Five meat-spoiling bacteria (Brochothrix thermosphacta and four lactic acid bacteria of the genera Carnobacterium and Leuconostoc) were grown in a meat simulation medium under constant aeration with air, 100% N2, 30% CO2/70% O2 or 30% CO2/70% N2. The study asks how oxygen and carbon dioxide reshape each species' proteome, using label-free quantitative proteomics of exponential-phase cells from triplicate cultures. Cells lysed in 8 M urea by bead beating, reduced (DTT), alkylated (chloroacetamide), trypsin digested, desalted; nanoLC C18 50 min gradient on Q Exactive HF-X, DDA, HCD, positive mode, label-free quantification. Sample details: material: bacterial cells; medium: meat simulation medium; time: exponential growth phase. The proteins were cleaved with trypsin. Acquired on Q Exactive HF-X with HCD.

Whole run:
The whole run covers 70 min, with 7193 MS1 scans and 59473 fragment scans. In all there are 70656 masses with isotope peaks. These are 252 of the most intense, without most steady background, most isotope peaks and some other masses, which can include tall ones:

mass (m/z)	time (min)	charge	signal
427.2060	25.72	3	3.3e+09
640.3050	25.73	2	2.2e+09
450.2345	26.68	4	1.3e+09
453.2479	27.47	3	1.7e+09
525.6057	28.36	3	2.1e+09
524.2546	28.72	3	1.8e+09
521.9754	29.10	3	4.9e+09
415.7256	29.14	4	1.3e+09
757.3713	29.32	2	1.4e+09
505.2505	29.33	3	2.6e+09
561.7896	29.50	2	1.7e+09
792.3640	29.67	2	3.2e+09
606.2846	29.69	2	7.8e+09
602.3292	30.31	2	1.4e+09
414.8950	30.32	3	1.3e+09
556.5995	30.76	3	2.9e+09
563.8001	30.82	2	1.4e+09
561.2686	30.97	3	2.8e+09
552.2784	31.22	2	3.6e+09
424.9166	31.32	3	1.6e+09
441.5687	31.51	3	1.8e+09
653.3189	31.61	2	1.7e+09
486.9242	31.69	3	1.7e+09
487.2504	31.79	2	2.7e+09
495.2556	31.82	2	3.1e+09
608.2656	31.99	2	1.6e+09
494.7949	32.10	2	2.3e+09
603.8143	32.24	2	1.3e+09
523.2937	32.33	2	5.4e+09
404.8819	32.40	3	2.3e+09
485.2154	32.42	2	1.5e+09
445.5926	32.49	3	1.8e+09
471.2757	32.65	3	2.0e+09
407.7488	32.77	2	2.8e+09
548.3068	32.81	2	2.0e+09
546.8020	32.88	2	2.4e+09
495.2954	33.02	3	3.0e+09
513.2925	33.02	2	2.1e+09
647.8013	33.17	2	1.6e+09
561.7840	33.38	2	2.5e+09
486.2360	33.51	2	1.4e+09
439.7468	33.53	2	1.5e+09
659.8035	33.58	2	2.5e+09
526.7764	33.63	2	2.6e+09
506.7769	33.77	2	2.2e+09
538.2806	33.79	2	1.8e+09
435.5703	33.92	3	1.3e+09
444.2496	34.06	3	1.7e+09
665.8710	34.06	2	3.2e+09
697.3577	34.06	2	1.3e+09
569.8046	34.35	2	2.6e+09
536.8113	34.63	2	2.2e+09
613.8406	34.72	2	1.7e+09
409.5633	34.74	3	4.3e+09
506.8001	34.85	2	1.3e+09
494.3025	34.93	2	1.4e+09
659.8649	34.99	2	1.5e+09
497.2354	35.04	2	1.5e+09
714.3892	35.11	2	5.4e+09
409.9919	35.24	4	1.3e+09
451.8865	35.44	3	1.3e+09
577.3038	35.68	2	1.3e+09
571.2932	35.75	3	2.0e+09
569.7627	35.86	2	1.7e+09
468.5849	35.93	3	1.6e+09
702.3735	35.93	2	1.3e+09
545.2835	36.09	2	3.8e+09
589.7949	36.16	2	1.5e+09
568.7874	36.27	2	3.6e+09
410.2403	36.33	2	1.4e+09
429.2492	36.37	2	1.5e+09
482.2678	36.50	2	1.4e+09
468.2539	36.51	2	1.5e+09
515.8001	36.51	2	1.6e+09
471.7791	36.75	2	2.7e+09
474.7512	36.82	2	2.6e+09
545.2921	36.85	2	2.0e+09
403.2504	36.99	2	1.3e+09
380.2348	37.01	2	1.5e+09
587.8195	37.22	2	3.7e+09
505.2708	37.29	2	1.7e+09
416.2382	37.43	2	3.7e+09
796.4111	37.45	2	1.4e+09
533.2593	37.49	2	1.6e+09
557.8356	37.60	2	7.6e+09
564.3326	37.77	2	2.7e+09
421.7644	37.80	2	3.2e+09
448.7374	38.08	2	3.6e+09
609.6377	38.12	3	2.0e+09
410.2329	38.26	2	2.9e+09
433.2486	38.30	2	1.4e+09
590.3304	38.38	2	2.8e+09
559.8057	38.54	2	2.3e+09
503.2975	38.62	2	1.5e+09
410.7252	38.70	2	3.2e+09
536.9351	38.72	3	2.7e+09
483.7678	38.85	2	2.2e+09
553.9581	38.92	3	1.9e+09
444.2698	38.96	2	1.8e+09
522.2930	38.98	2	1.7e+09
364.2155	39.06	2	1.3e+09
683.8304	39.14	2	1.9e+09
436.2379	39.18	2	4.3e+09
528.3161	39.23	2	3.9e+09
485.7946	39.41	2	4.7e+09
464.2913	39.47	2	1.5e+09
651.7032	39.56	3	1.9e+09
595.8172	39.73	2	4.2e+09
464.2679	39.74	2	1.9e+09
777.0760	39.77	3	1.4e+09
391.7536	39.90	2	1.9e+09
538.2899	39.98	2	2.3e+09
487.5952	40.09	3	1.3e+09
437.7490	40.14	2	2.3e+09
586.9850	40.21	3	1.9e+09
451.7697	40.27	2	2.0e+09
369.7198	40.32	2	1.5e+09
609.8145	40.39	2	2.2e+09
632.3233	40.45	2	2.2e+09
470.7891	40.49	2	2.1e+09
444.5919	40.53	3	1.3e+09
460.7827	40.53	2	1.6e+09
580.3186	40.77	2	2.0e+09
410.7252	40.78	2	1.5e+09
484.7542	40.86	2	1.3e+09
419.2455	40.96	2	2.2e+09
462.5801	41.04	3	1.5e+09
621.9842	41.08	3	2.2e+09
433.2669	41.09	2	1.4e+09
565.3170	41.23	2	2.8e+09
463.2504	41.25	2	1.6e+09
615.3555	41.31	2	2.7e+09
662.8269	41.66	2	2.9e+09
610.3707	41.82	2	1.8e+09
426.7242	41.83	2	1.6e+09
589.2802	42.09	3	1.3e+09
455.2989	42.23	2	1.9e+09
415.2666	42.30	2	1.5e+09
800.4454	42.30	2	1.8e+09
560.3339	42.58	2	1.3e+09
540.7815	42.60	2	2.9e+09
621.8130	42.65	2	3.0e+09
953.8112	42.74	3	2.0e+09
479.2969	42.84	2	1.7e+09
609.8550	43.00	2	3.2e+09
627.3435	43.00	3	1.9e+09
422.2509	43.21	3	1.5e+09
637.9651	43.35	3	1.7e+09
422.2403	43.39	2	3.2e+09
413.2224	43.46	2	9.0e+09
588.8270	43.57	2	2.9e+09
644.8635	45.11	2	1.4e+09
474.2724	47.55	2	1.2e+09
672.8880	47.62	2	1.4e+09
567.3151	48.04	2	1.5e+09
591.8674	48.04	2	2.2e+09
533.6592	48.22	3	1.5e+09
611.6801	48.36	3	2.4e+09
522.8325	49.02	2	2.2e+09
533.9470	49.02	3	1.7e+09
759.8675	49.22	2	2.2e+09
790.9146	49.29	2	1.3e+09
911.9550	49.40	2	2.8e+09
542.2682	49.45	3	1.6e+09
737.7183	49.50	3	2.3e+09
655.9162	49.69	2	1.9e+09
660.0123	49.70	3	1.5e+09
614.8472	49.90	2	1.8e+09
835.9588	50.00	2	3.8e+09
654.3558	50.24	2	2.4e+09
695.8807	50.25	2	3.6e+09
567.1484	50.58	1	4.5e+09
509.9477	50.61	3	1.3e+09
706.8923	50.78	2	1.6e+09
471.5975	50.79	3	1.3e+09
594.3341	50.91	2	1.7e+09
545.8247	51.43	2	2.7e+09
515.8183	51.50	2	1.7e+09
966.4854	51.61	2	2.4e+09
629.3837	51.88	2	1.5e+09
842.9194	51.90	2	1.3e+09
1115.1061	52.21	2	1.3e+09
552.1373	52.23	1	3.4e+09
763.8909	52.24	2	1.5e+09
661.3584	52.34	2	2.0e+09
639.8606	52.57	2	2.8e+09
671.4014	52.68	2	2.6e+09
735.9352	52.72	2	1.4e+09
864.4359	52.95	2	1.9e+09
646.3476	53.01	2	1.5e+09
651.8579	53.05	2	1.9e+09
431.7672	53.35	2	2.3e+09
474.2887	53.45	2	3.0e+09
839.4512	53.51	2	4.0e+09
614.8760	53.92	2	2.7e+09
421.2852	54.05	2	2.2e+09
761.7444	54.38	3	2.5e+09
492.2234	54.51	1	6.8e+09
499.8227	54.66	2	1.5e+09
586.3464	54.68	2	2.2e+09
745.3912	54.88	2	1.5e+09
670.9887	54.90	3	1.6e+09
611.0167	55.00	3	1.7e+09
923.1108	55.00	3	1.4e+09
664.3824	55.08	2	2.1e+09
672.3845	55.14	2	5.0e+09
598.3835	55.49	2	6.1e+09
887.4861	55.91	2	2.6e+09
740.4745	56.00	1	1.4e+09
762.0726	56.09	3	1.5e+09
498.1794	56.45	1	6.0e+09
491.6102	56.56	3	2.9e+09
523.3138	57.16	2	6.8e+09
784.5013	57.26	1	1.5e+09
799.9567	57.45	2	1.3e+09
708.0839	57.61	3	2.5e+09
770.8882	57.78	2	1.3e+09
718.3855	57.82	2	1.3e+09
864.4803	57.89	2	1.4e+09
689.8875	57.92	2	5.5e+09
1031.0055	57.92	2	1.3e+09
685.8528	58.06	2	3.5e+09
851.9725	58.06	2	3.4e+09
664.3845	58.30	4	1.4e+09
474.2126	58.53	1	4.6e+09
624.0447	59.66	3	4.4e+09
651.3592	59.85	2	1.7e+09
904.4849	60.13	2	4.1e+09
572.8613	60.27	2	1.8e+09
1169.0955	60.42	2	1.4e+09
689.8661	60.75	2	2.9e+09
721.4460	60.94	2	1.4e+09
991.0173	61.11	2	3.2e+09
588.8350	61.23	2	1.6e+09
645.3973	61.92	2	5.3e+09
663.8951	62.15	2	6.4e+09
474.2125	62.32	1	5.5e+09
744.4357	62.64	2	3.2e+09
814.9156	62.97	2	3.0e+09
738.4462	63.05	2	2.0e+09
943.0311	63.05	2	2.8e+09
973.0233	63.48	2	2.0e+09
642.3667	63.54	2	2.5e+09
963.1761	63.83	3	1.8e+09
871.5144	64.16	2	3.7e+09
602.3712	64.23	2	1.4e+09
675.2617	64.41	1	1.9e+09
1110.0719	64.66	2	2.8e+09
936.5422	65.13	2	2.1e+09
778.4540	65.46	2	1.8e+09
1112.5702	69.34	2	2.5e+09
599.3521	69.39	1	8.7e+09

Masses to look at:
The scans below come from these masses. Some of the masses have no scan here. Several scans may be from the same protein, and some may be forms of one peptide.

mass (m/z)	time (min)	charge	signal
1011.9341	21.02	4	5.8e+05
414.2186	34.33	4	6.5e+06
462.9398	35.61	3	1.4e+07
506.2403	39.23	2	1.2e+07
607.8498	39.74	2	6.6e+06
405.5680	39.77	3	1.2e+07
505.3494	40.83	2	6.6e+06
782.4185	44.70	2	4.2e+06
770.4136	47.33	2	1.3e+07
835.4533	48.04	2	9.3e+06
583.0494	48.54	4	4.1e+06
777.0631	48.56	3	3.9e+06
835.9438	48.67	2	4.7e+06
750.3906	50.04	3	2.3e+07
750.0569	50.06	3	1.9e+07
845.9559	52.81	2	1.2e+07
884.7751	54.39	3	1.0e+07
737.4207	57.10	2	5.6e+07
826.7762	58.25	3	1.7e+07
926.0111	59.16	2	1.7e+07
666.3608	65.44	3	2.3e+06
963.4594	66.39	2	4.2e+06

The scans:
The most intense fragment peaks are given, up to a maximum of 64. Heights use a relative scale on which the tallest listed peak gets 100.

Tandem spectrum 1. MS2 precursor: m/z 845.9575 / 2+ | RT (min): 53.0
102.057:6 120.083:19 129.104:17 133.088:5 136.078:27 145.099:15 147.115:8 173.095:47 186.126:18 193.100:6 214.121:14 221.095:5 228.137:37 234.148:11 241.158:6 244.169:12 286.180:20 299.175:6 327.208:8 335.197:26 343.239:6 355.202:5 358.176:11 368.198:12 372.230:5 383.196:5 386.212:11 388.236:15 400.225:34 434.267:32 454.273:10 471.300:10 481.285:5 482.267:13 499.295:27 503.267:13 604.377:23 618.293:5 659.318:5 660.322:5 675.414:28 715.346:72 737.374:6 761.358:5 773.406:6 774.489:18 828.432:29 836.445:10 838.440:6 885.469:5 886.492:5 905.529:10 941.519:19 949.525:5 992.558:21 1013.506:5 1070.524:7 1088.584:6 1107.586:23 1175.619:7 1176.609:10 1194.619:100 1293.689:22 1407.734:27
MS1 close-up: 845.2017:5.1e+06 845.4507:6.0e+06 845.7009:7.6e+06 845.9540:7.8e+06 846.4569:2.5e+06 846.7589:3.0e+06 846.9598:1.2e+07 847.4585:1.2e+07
First choice: no reliable match

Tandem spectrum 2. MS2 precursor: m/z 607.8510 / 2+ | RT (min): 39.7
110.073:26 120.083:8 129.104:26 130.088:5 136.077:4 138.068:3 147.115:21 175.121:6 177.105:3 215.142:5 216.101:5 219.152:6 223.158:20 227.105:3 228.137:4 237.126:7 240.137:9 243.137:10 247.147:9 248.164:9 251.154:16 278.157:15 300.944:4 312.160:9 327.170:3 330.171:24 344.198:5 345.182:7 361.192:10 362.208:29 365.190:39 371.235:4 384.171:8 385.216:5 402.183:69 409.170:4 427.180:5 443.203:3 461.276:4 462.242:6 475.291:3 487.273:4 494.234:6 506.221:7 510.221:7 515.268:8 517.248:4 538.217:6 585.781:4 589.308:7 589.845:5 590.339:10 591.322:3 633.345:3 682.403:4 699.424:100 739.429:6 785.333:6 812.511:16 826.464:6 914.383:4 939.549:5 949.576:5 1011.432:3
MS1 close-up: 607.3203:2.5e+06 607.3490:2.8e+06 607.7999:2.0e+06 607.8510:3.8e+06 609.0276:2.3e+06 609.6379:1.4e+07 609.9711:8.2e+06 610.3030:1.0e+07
First choice: TYHIPVTINR via the M+1 peak
Assignment confidence: toss-up
From: Glutamate-1-semialdehyde 2,1-aminomutase (hemL, A0A7Z8CYI1), if the peptide is right
Annotated peaks:
y1	175.121
y6	699.424
y7	812.511
y8	949.576
y8(2+)	475.291
b3	402.183
b4	515.268
y6-NH3	682.403
b3-H2O	384.171
a2	237.126
a4	487.273
imm. H	110.073
imm. Y	136.077

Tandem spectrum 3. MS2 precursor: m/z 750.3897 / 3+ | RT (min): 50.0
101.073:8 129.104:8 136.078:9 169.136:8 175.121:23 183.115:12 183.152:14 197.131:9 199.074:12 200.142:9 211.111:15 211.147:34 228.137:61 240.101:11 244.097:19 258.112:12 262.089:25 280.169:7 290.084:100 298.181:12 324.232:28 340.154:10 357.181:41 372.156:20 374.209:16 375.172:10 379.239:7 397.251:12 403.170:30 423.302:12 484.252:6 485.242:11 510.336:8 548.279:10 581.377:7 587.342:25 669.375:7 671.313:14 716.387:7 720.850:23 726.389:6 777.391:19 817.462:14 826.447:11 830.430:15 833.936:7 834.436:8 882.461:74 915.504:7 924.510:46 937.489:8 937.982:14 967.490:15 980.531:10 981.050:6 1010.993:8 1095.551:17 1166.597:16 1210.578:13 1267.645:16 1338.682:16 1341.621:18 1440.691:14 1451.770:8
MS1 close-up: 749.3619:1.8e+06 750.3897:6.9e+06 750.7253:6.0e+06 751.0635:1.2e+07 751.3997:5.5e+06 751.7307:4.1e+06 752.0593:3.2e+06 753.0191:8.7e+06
First choice: INEQPLIVMDGAHNEPAMIR via the M+1 peak
Assignment confidence: near certain
From: Dihydrofolate synthase/folylpolyglutamate synthase (CKN69_11890, A0A7Z8CY65)
Annotated peaks:
y1	175.121
y5	587.342
y6	716.387
y7	830.430
y8	967.490
y8(2+)	484.252
y10	1095.551
y10(2+)	548.279
y11	1210.578
y12	1341.621
y12(2+)	671.313
y13	1440.691
y13(2+)	720.850
y14(2+)	777.391
y15(2+)	833.936
y16(2+)	882.461
b2	228.137
b3	357.181
b4	485.242
y17-H2O(2+)	937.489
y17-NH3(2+)	937.982
b2-NH3	211.111
b3-NH3	340.154
a2	200.142
internal PL-CO	183.152
internal PL	211.147
internal EQ-H2O	240.101
internal NE	244.097
internal EQ	258.112
internal PLI	324.232
internal NEQ	372.156
internal VMDG	403.170
internal PLIV	423.302
internal PLIVMD	669.375
imm. Q	101.073
y15(2+) isotope	834.436

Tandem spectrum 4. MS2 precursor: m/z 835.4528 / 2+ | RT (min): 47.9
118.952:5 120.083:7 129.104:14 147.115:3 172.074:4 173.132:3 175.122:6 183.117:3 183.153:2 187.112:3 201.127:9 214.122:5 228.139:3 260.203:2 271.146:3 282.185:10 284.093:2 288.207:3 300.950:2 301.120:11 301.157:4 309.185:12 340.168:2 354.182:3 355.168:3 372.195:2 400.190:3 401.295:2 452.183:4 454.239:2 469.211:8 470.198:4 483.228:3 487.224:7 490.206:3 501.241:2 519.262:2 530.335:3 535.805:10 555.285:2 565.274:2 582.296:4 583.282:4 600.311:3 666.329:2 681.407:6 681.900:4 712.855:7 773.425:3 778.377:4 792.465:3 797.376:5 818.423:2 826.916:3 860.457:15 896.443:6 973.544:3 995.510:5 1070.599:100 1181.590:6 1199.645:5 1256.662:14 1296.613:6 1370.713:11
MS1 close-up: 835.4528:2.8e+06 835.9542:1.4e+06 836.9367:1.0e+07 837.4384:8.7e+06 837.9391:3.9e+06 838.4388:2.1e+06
First choice: ISVNGEPISNEEILR
Assignment confidence: near certain
From: Dihydrofolate synthase/folylpolyglutamate synthase (CKN69_11890, A0A7Z8CY65)
Annotated peaks:
y1	175.122
y2	288.207
y3	401.295
y4	530.335
y6	773.425
y7	860.457
y8	973.544
y9	1070.599
y9(2+)	535.805
y10	1199.645
y11	1256.662
y12	1370.713
b2	201.127
b6	600.311
b2-H2O	183.117
b3-H2O	282.185
b5-NH3	454.239
b6-H2O	582.296
b6-NH3	583.282
a2	173.132
internal NG	172.074
internal SV	187.112
internal VN	214.122
internal VNG	271.146
internal NGE	301.120
internal SVN	301.157
internal VNGE	400.190

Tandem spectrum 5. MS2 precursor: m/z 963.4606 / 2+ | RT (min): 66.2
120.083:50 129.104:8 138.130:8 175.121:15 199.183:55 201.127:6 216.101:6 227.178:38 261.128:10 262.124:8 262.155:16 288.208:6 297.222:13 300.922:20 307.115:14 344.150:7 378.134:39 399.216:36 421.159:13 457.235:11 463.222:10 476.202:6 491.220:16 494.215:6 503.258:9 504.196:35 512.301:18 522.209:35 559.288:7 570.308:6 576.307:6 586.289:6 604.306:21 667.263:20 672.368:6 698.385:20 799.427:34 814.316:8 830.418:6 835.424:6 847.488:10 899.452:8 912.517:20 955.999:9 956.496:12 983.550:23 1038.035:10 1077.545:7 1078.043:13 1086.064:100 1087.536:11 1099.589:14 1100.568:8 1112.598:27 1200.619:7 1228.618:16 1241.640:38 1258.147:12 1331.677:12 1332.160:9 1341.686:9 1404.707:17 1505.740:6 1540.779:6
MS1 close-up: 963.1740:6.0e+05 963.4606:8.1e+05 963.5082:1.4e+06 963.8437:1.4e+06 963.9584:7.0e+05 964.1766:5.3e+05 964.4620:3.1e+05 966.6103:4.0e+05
First choice: (ac)-MFNSYEEALTWIHSR
Assignment confidence: near certain
From: a variant or close relative of Dihydrofolate synthase/folylpolyglutamate synthase (CKN69_11890, A0A7Z8CY65)
Annotated peaks:
y1	175.121
y2	262.155
y3	399.216
y4	512.301
y5	698.385
y6	799.427
y7	912.517
y8	983.550
y9	1112.598
y10	1241.640
y11	1404.707
b4	522.209
b6	814.316
b4-H2O	504.196
b5-H2O	667.263
a4	494.215
imm. F	120.083

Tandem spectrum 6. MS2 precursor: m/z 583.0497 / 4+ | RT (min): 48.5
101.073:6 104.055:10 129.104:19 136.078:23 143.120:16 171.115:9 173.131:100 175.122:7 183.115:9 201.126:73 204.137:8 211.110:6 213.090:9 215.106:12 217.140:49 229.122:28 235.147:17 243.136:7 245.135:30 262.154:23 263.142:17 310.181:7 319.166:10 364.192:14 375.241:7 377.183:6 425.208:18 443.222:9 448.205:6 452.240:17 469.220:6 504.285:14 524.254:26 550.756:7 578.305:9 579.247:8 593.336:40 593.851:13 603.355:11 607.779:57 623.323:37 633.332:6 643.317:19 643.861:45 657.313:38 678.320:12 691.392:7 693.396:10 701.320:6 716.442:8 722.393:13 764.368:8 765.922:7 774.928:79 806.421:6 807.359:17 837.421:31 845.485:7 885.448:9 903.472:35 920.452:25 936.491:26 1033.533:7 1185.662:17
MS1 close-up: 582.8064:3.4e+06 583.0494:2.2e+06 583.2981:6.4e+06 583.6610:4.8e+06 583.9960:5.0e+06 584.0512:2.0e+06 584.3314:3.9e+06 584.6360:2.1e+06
First choice: VGYHSAQGHYNVIPDLTC(cam)LGK
Assignment confidence: very likely
From: Glutamate-1-semialdehyde 2,1-aminomutase (hemL, A0A7Z8CYI1)
Annotated peaks:
y2	204.137
y5	578.305
y6	691.392
y7	806.421
y8	903.472
y8(2+)	452.240
b9(2+)	469.220
b10(2+)	550.756
b11(2+)	607.779
b12(2+)	657.313
a2	129.104
imm. Q	101.073
imm. Y	136.078

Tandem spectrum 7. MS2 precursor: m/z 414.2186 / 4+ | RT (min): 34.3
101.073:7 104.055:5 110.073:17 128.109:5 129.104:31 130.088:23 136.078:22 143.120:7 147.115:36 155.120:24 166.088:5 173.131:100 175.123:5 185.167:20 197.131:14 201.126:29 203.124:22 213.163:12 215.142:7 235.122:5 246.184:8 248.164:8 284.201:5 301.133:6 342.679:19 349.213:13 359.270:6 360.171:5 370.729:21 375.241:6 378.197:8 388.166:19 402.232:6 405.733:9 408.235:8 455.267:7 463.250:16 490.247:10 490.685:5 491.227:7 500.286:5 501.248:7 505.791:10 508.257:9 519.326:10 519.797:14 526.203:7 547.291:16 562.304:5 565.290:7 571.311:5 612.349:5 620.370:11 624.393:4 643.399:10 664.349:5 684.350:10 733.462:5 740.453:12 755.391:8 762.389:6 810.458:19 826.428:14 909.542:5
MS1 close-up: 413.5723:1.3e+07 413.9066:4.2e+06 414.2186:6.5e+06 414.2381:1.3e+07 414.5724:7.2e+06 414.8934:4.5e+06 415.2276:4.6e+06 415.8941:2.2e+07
First choice: LEGSYHGHDDALLVK
Assignment confidence: toss-up
From: Glutamate-1-semialdehyde 2,1-aminomutase (hemL, A0A7Z8CYI1), if the peptide is right
Annotated peaks:
y1	147.115
y2	246.184
y3	359.270
y1-NH3	130.088
a2	215.142
imm. H	110.073
imm. Y	136.078

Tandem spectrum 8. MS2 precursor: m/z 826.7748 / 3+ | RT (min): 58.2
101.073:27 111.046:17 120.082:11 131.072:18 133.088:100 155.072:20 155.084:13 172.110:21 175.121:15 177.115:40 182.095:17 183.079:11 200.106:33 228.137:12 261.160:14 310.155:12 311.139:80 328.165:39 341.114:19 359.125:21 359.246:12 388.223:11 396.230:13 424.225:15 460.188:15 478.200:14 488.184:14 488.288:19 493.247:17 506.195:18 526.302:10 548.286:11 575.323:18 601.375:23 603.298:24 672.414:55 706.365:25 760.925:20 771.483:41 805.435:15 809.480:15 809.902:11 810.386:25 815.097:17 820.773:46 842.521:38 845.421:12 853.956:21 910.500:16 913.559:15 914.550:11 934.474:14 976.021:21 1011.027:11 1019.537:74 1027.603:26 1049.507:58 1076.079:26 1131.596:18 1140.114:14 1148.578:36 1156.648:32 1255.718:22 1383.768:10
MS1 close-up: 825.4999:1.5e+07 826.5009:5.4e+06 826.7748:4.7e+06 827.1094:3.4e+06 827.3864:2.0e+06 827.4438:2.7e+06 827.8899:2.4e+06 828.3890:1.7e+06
First choice: QAQISMLGEHQVENAAVALEALR
Assignment confidence: near certain
From: Dihydrofolate synthase/folylpolyglutamate synthase (CKN69_11890, A0A7Z8CY65)
Annotated peaks:
y1	175.121
y3	359.246
y4	488.288
y5	601.375
y6	672.414
y7	771.483
y8	842.521
y9	913.559
y10	1027.603
y11	1156.648
y12	1255.718
y13	1383.768
y14(2+)	760.925
y16(2+)	853.956
y17(2+)	910.500
y18(2+)	976.021
y19(2+)	1019.537
y20(2+)	1076.079
y21(2+)	1140.114
b2	200.106
b3	328.165
y19-NH3(2+)	1011.027
y21-NH3(2+)	1131.596
b2-H2O	182.095
b2-NH3	183.079
b3-H2O	310.155
b3-NH3	311.139
b4-NH3	424.225
b11-H2O(2+)	603.298
b15-H2O(2+)	809.902
b15-NH3(2+)	810.386
b16-H2O(2+)	845.421
a1	101.073
a2	172.110
prec-H2O(3+)	820.773
internal QV	228.137
Likely interfering peptide: EDNFVDEVMSQVNK [z=2] - y2 261.160, b3 359.125, b4 506.195, y5 575.323, y6 706.365, y7 805.435, y8 934.474, y9 1049.507, y10 1148.578

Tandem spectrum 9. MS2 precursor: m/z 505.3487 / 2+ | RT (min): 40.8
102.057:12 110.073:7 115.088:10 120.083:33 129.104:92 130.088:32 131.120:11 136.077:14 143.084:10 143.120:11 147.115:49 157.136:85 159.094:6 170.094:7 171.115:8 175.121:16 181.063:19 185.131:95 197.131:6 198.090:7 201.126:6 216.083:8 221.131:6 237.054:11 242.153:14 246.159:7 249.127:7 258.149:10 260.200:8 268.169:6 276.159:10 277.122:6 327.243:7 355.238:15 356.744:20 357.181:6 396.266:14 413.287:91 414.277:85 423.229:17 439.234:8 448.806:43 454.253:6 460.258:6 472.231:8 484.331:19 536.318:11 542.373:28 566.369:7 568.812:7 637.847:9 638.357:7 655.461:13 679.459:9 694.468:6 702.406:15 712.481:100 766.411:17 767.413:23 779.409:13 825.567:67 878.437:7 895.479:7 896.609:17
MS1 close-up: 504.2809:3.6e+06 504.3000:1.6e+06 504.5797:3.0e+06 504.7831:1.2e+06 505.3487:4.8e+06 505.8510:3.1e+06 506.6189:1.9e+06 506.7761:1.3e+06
First choice: LALGIKPGLK
Assignment confidence: near certain
From: Dihydrofolate synthase/folylpolyglutamate synthase (CKN69_11890, A0A7Z8CY65)
Annotated peaks:
y1	147.115
y2	260.200
y4	414.277
y5	542.373
y6	655.461
y7	712.481
y7(2+)	356.744
y8	825.567
y8(2+)	413.287
y9	896.609
y9(2+)	448.806
b2	185.131
b4	355.238
y1-H2O	129.104
y1-NH3	130.088
y4-H2O	396.266
a2	157.136
a4	327.243
internal LG-CO	143.120
internal LG	171.115
internal ALG	242.153
internal PGL	268.169

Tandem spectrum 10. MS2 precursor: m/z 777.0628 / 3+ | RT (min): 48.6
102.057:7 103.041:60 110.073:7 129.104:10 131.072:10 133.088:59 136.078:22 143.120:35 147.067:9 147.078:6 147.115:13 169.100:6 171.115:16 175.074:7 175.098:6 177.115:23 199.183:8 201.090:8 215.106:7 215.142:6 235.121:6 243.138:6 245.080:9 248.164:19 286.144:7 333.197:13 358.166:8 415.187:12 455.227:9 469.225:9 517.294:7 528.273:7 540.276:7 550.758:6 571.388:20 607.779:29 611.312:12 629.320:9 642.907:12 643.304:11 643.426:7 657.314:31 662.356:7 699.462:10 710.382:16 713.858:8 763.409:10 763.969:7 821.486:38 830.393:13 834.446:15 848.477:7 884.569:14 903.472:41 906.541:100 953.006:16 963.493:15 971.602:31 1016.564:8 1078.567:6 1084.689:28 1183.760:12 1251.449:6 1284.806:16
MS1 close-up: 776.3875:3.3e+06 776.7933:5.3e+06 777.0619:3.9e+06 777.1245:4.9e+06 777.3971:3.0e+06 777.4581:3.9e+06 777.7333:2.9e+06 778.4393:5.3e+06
The same neutral mass as scan 6, in a different charge state and at about the same time. Shared peaks include that scan's b9(2+), b10(2+), b11(2+), b12(2+) and y8.
First choice: VGYHSAQGHYNVIPDLTC(cam)LGK
Assignment confidence: very likely
From: Glutamate-1-semialdehyde 2,1-aminomutase (hemL, A0A7Z8CYI1)
Annotated peaks:
y1	147.115
y8	903.472
y9	1016.564
b9(2+)	469.225
b10(2+)	550.758
b11(2+)	607.779
b12(2+)	657.314
b13(2+)	713.858
a2	129.104
imm. H	110.073
imm. Y	136.078

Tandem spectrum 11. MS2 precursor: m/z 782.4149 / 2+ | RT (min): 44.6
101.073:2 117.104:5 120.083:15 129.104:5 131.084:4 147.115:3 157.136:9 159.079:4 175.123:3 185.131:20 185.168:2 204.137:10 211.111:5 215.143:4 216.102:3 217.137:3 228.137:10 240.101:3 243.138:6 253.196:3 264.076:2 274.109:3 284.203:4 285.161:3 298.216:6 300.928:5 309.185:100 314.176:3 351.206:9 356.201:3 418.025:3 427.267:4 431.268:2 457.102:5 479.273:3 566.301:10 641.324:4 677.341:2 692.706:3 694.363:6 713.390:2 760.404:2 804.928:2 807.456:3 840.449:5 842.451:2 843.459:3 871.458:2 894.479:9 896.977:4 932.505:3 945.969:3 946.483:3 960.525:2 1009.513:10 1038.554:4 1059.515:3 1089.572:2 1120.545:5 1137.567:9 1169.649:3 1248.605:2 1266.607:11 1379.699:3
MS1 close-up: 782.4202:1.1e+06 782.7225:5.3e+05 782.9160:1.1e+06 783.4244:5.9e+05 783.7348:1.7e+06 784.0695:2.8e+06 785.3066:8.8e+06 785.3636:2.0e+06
First choice: IAIEQDSLQSQFGK
Assignment confidence: near certain
From: Dihydrofolate synthase/folylpolyglutamate synthase (CKN69_11890, A0A7Z8CY65)
Annotated peaks:
y1	147.115
y2	204.137
y3	351.206
y4	479.273
y5	566.301
y6	694.363
y8	894.479
y9	1009.513
y10	1137.567
y11	1266.607
y12	1379.699
b2	185.131
b3	298.216
y1-H2O	129.104
y6-NH3	677.341
y10-NH3	1120.545
y11-H2O	1248.605
a2	157.136
internal AIE	314.176
imm. Q	101.073
imm. F	120.083

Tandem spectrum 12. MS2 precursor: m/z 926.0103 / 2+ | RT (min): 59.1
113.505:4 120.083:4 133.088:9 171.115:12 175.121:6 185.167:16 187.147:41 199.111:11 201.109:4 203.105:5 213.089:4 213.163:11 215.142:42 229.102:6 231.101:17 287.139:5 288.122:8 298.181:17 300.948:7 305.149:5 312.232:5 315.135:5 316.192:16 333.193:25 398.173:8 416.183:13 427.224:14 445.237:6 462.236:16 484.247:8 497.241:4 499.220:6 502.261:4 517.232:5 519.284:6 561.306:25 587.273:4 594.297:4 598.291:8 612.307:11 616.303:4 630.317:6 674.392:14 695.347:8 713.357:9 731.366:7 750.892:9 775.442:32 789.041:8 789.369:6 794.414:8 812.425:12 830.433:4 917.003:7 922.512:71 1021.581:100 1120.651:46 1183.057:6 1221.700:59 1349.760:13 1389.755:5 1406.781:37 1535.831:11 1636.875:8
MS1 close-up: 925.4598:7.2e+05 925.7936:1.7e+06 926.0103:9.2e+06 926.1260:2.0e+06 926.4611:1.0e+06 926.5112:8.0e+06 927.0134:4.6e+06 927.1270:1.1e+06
First choice: TLTEGQTVVFTIVEGTR
Assignment confidence: near certain
From: Cold-shock protein (CKN69_10320, A0A2R8A0E1)
Annotated peaks:
y1	175.121
y3	333.193
y4	462.236
y5	561.306
y6	674.392
y7	775.442
y8	922.512
y9	1021.581
y10	1120.651
y11	1221.700
y12	1349.760
y13	1406.781
y14	1535.831
y15	1636.875
b2	215.142
b3	316.192
b4	445.237
b5	502.261
b6	630.317
b7	731.366
b8	830.433
b3-H2O	298.181
b4-H2O	427.224
b5-H2O	484.247
b6-H2O	612.307
b7-H2O	713.357
b8-H2O	812.425
a2	187.147
prec-H2O(2+)	917.003
internal IV-CO	185.167
internal TE-CO	203.105
internal TE-H2O	213.089
internal IV	213.163
internal TE	231.101
internal GQT	287.139
internal TEG	288.122
internal EGQ	315.135
internal TEGQ	416.183
imm. F	120.083

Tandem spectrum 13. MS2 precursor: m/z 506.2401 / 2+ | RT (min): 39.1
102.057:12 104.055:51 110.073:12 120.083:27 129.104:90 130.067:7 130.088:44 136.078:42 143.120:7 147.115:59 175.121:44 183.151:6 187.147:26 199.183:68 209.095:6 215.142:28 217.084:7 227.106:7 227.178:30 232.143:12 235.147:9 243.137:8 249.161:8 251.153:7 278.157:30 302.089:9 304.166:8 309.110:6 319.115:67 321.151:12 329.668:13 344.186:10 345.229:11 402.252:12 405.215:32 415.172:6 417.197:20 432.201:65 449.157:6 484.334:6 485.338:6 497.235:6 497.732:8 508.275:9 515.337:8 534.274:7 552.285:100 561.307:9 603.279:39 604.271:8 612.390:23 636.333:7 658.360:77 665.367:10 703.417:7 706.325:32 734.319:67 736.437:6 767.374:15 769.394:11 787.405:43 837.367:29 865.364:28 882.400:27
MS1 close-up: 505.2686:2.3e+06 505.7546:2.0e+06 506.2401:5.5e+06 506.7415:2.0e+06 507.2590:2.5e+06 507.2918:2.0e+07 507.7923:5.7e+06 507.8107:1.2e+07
First choice: RMEWMMK
Assignment confidence: near certain
From: Dihydrofolate synthase/folylpolyglutamate synthase (CKN69_11890, A0A7Z8CY65)
Annotated peaks:
y1	147.115
y2	278.157
b3	417.197
b4	603.279
b5	734.319
b6	865.364
y1-H2O	129.104
y1-NH3	130.088
a5	706.325
a6	837.367
prec-H2O(2+)	497.235
imm. E	102.057
imm. M	104.055

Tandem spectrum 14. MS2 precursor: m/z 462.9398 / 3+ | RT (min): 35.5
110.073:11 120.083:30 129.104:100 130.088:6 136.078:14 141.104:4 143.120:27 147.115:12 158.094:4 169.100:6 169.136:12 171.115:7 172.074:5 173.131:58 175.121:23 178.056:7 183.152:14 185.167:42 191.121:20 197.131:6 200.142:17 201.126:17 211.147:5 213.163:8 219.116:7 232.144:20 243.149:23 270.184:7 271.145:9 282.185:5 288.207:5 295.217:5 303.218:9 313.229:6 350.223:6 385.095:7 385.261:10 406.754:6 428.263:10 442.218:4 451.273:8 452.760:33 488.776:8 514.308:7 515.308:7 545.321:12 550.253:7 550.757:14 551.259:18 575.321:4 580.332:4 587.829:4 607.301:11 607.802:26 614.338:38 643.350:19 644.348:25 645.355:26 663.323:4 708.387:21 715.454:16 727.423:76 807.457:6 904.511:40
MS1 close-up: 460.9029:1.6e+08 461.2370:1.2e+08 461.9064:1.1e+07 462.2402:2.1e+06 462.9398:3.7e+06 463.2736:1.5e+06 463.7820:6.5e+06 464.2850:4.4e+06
First choice: VIGGGVPVGAYGGKR
Assignment confidence: near certain
From: Glutamate-1-semialdehyde 2,1-aminomutase (hemL, A0A7Z8CYI1)
Annotated peaks:
y1	175.121
y2	303.218
y5	580.332
y7	708.387
y8	807.457
y9	904.511
y9(2+)	452.760
y13(2+)	587.829
b2	213.163
b3	270.184
y1-NH3	158.094
a2	185.167
internal GGG	172.074
internal GGK	243.149
internal GGGV	271.145
imm. Y	136.078
Likely interfering peptide: AKLYYLR [z=2] - b2 200.142, y2 288.207, b3 313.229, y3 451.273, y4 614.338, y5 727.423

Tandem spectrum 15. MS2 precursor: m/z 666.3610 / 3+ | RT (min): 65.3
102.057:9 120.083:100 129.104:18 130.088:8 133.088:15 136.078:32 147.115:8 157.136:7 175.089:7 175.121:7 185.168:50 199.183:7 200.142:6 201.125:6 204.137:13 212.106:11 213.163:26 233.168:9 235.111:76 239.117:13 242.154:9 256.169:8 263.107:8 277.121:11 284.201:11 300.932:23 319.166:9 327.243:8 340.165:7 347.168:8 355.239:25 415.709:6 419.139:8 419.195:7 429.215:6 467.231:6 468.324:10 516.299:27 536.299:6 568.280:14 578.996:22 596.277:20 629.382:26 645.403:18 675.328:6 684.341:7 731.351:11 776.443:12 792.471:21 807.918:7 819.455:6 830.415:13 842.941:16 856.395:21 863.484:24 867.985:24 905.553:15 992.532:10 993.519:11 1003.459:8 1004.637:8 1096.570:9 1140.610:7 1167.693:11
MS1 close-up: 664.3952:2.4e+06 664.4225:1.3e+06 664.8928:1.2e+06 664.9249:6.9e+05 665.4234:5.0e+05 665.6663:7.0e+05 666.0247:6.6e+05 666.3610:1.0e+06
First choice: DFPNQDIYVLFAALKDK
Assignment confidence: very likely
From: Dihydrofolate synthase/folylpolyglutamate synthase (CKN69_11890, A0A7Z8CY65)
Annotated peaks:
y1	147.115
y6	645.403
y7	792.471
y8	905.553
y9	1004.637
y10	1167.693
y14(2+)	819.455
y15(2+)	867.985
y15(3+)	578.996
b2	263.107
y1-H2O	129.104
y1-NH3	130.088
a2	235.111
internal AAL	256.169
internal PNQ	340.165
internal PNQDI	568.280
imm. F	120.083
imm. Y	136.078

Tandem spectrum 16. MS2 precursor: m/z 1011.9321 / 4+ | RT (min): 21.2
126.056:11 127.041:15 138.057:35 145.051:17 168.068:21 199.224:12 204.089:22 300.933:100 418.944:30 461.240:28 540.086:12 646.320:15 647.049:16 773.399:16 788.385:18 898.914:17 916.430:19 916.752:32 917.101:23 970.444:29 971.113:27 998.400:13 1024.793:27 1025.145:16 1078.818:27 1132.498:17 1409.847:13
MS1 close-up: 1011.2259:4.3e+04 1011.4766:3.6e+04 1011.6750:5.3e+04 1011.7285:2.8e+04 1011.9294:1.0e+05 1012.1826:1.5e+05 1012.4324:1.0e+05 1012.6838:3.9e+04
First choice: not identified

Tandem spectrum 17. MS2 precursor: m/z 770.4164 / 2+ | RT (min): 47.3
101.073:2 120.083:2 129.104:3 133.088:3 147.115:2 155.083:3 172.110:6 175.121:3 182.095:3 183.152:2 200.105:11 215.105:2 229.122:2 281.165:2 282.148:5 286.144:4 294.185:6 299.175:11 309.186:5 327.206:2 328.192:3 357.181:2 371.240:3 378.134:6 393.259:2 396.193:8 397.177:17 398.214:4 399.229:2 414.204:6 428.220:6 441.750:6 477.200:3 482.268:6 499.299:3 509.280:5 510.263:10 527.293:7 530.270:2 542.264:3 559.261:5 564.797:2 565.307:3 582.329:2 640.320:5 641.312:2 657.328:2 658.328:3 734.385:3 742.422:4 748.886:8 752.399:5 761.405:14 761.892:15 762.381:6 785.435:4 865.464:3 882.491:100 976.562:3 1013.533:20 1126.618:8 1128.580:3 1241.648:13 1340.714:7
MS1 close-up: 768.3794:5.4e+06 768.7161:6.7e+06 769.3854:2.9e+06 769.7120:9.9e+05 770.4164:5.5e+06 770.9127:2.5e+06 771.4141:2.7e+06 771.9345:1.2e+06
First choice: QAVDLMPGGVNSPVR
Assignment confidence: very likely
From: Glutamate-1-semialdehyde 2,1-aminomutase (hemL, A0A7Z8CYI1)
Annotated peaks:
y1	175.121
y8	785.435
y9	882.491
y9(2+)	441.750
y10	1013.533
y11	1126.618
y12	1241.648
y13	1340.714
b2	200.105
b3	299.175
b4	414.204
b5	527.293
b6	658.328
y9-NH3	865.464
b2-H2O	182.095
b3-H2O	281.165
b3-NH3	282.148
b4-H2O	396.193
b4-NH3	397.177
b5-H2O	509.280
b5-NH3	510.263
b6-H2O	640.320
a1	101.073
a2	172.110
prec-H2O(2+)	761.405
prec-NH3(2+)	761.892
internal PG	155.083
internal VD	215.105
internal DL	229.122
internal AVD	286.144
internal VDL	328.192
internal AVDL	399.229

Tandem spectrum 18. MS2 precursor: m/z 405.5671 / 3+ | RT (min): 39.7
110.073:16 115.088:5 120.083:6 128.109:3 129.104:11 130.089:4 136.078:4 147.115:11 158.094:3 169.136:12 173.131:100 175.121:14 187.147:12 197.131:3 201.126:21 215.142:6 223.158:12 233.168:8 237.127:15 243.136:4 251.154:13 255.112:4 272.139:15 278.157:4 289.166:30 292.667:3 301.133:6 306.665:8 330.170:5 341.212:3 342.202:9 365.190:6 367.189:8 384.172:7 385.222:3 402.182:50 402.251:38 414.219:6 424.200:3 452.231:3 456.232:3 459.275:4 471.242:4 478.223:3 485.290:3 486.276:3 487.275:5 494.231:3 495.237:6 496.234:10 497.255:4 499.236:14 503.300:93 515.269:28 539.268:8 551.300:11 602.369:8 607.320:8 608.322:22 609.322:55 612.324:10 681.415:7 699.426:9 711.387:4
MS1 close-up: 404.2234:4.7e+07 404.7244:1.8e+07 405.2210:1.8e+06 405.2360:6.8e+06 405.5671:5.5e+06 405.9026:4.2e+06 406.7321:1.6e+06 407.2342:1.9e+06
First choice: TYHIPVTINR via the M+1 peak
Assignment confidence: near certain
From: Glutamate-1-semialdehyde 2,1-aminomutase (hemL, A0A7Z8CYI1)
Annotated peaks:
y1	175.121
y2	289.166
y3	402.251
y4	503.300
y5	602.369
y6	699.426
b3	402.182
b4	515.269
b5	612.324
b5(2+)	306.665
b6	711.387
y1-NH3	158.094
y2-NH3	272.139
y3-NH3	385.222
y4-H2O	485.290
y4-NH3	486.276
y6-H2O	681.415
y6-H2O(2+)	341.212
b3-H2O	384.172
b4-H2O	497.255
a2	237.127
a4	487.275
internal PV-CO	169.136
internal VT-CO	173.131
internal TI-CO	187.147
internal PV	197.131
internal VT	201.126
internal TI	215.142
internal HI-CO	223.158
internal HI	251.154
internal YH	301.133
internal YHI	414.219
imm. H	110.073
imm. Y	136.078

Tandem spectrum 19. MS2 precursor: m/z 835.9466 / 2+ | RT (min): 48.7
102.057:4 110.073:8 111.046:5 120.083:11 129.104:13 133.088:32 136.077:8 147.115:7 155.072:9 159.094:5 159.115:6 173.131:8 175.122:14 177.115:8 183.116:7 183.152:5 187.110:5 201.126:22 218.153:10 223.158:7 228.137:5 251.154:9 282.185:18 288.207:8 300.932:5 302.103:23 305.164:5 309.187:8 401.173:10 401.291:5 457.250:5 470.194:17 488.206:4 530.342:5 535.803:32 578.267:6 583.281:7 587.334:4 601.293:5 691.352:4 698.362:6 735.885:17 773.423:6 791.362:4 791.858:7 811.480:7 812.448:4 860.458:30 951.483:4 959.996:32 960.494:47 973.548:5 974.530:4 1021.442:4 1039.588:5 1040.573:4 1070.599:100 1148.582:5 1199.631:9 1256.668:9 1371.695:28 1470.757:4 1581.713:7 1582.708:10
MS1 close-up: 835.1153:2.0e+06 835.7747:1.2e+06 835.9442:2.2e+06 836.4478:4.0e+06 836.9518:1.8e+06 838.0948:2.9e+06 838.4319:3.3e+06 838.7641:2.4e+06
Against scan 4, this peptide measures about 0.99 Da heavier. Shared peaks include scan 4's y3, y4, y6, y7, y8, y9, y9(2+) and y11. Moved by the same mass: scan 4's b6 to 601.293, y12 to 1371.695.
First choice: ISVN(deam)GEPISNEEILR
Assignment confidence: near certain
From: Dihydrofolate synthase/folylpolyglutamate synthase (CKN69_11890, A0A7Z8CY65)
Annotated peaks:
y1	175.122
y2	288.207
y3	401.291
y4	530.342
y6	773.423
y7	860.458
y8	973.548
y9	1070.599
y9(2+)	535.803
y11	1256.668
y12	1371.695
y13	1470.757
y13(2+)	735.885
b2	201.126
b6	601.293
b2-H2O	183.116
b3-H2O	282.185
b6-H2O	583.281
a2	173.131
internal SV-CO	159.115
internal SV	187.110
internal N(deam)GE	302.103
internal VN(deam)GE	401.173
imm. E	102.057

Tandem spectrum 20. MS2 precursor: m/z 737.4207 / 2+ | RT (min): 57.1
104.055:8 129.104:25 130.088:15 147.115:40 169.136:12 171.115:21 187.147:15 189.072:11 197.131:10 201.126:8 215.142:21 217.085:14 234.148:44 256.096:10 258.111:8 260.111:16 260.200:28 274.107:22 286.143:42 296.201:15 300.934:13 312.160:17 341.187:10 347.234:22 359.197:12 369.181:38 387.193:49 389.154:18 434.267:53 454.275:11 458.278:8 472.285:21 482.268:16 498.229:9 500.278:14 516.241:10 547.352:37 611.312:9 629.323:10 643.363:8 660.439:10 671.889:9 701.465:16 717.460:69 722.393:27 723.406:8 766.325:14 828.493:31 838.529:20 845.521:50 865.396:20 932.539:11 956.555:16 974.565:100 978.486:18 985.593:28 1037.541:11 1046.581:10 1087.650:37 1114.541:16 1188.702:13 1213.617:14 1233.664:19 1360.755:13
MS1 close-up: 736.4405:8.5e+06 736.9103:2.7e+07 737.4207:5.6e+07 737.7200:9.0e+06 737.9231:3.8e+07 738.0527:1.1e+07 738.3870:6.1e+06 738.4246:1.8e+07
First choice: LGDTLEQGILSLSK
Assignment confidence: near certain
From: Glutamate-1-semialdehyde 2,1-aminomutase (hemL, A0A7Z8CYI1)
Annotated peaks:
y1	147.115
y2	234.148
y3	347.234
y4	434.267
y5	547.352
y6	660.439
y7	717.460
y8	845.521
y9	974.565
y10	1087.650
y11	1188.702
y13	1360.755
b2	171.115
b3	286.143
b4	387.193
b5	500.278
b6	629.323
y1-H2O	129.104
y1-NH3	130.088
y8-NH3	828.493
y9-H2O	956.555
y12-H2O(2+)	643.363
b4-H2O	369.181
b5-H2O	482.268
b6-H2O	611.312
a4	359.197
a5	472.285
internal TL-CO	187.147
internal TL-H2O	197.131
internal LS	201.126
internal TL	215.142
internal DT	217.085
internal GDT-H2O	256.096
internal EQ	258.111
internal GDT	274.107
Likely interfering peptide: MGAEVFHSLAAVLK [z=2] - b2 189.072, b3 260.111, y2 260.200, b4 389.154, y7 701.465, y8 838.529, y9 985.593, b12 1213.617

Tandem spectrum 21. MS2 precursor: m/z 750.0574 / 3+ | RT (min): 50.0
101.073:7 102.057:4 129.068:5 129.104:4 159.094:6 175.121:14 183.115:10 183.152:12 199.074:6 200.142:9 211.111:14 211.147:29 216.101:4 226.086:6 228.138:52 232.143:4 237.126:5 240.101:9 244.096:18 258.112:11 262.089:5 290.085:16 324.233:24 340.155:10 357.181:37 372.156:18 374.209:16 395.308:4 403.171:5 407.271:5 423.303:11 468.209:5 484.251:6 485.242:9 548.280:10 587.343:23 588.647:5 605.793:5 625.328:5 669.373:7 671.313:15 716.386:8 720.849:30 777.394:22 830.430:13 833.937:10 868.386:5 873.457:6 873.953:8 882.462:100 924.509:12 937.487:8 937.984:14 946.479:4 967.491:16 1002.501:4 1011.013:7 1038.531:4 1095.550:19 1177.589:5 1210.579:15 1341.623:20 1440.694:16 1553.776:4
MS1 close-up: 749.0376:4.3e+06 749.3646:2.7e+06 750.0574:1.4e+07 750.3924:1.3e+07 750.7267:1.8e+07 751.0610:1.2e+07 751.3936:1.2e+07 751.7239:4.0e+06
First choice: INEQPLIVMDGAHNEPAMIR
Assignment confidence: near certain
From: Dihydrofolate synthase/folylpolyglutamate synthase (CKN69_11890, A0A7Z8CY65)
Annotated peaks:
y1	175.121
y5	587.343
y6	716.386
y7	830.430
y8	967.491
y8(2+)	484.251
y9	1038.531
y10	1095.550
y10(2+)	548.280
y11	1210.579
y11(2+)	605.793
y12	1341.623
y12(2+)	671.313
y13	1440.694
y13(2+)	720.849
y14	1553.776
y14(2+)	777.394
y15(2+)	833.937
y16(2+)	882.462
y18(2+)	1011.013
b2	228.138
b3	357.181
b4	485.242
y16-H2O(2+)	873.457
y16-NH3(2+)	873.953
y17-H2O(2+)	937.487
y17-NH3(2+)	937.984
y18-NH3(2+)	1002.501
b2-NH3	211.111
b3-NH3	340.155
a2	200.142
internal GA	129.068
internal PL-CO	183.152
internal PL	211.147
internal NE-CO	216.101
internal NE-H2O	226.086
internal EQ-H2O	240.101
internal NE	244.096
internal EQ	258.112
internal PLI	324.233
internal NEQ	372.156
internal VMDG	403.171
internal PLIV	423.303
internal PLIVMD	669.373
imm. Q	101.073
imm. E	102.057

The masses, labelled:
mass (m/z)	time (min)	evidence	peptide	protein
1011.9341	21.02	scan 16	no label	-
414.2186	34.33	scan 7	LEGSYHGHDDALLVK (uncertain)	hemL, if the peptide is right
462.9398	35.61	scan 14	VIGGGVPVGAYGGKR	hemL
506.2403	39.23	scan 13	RMEWMMK	Dihydrofolate synthase/folylpolyglutamate synthase (A0A7Z8CY65)
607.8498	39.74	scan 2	TYHIPVTINR via the M+1 peak (uncertain)	hemL, if the peptide is right
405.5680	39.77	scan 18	TYHIPVTINR via the M+1 peak	hemL
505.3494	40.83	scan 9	LALGIKPGLK	Dihydrofolate synthase/folylpolyglutamate synthase (A0A7Z8CY65)
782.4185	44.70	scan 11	IAIEQDSLQSQFGK	Dihydrofolate synthase/folylpolyglutamate synthase (A0A7Z8CY65)
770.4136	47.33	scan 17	QAVDLMPGGVNSPVR	hemL
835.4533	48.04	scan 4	ISVNGEPISNEEILR	Dihydrofolate synthase/folylpolyglutamate synthase (A0A7Z8CY65)
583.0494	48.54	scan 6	VGYHSAQGHYNVIPDLTC(cam)LGK	hemL
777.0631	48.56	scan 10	VGYHSAQGHYNVIPDLTC(cam)LGK	hemL
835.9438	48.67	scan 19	ISVN(deam)GEPISNEEILR	Dihydrofolate synthase/folylpolyglutamate synthase (A0A7Z8CY65)
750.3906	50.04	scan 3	INEQPLIVMDGAHNEPAMIR via the M+1 peak	Dihydrofolate synthase/folylpolyglutamate synthase (A0A7Z8CY65)
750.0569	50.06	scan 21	INEQPLIVMDGAHNEPAMIR	Dihydrofolate synthase/folylpolyglutamate synthase (A0A7Z8CY65)
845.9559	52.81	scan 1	no label	-
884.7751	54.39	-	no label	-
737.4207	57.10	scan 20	LGDTLEQGILSLSK	hemL
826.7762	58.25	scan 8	QAQISMLGEHQVENAAVALEALR	Dihydrofolate synthase/folylpolyglutamate synthase (A0A7Z8CY65)
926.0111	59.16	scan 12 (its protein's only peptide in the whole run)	TLTEGQTVVFTIVEGTR	Cold-shock protein (A0A2R8A0E1) (rests on one peptide)
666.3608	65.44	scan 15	DFPNQDIYVLFAALKDK	Dihydrofolate synthase/folylpolyglutamate synthase (A0A7Z8CY65)
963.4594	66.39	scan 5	(ac)-MFNSYEEALTWIHSR	a variant or close relative of Dihydrofolate synthase/folylpolyglutamate synthase (A0A7Z8CY65)

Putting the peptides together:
- Scans 3, 4, 5, 8, 9, 11, 13, 15, 19 and 21: 8 peptides of Dihydrofolate synthase/folylpolyglutamate synthase (CKN69_11890, A0A7Z8CY65) or of its close relatives.
- Scans 6, 10, 14, 17, 18 and 20: 5 peptides of Glutamate-1-semialdehyde 2,1-aminomutase (hemL, A0A7Z8CYI1). These scans cover residues 13-27, 248-283 and 329-352 of its 431 residues. Scans 2 and 7 may belong here too.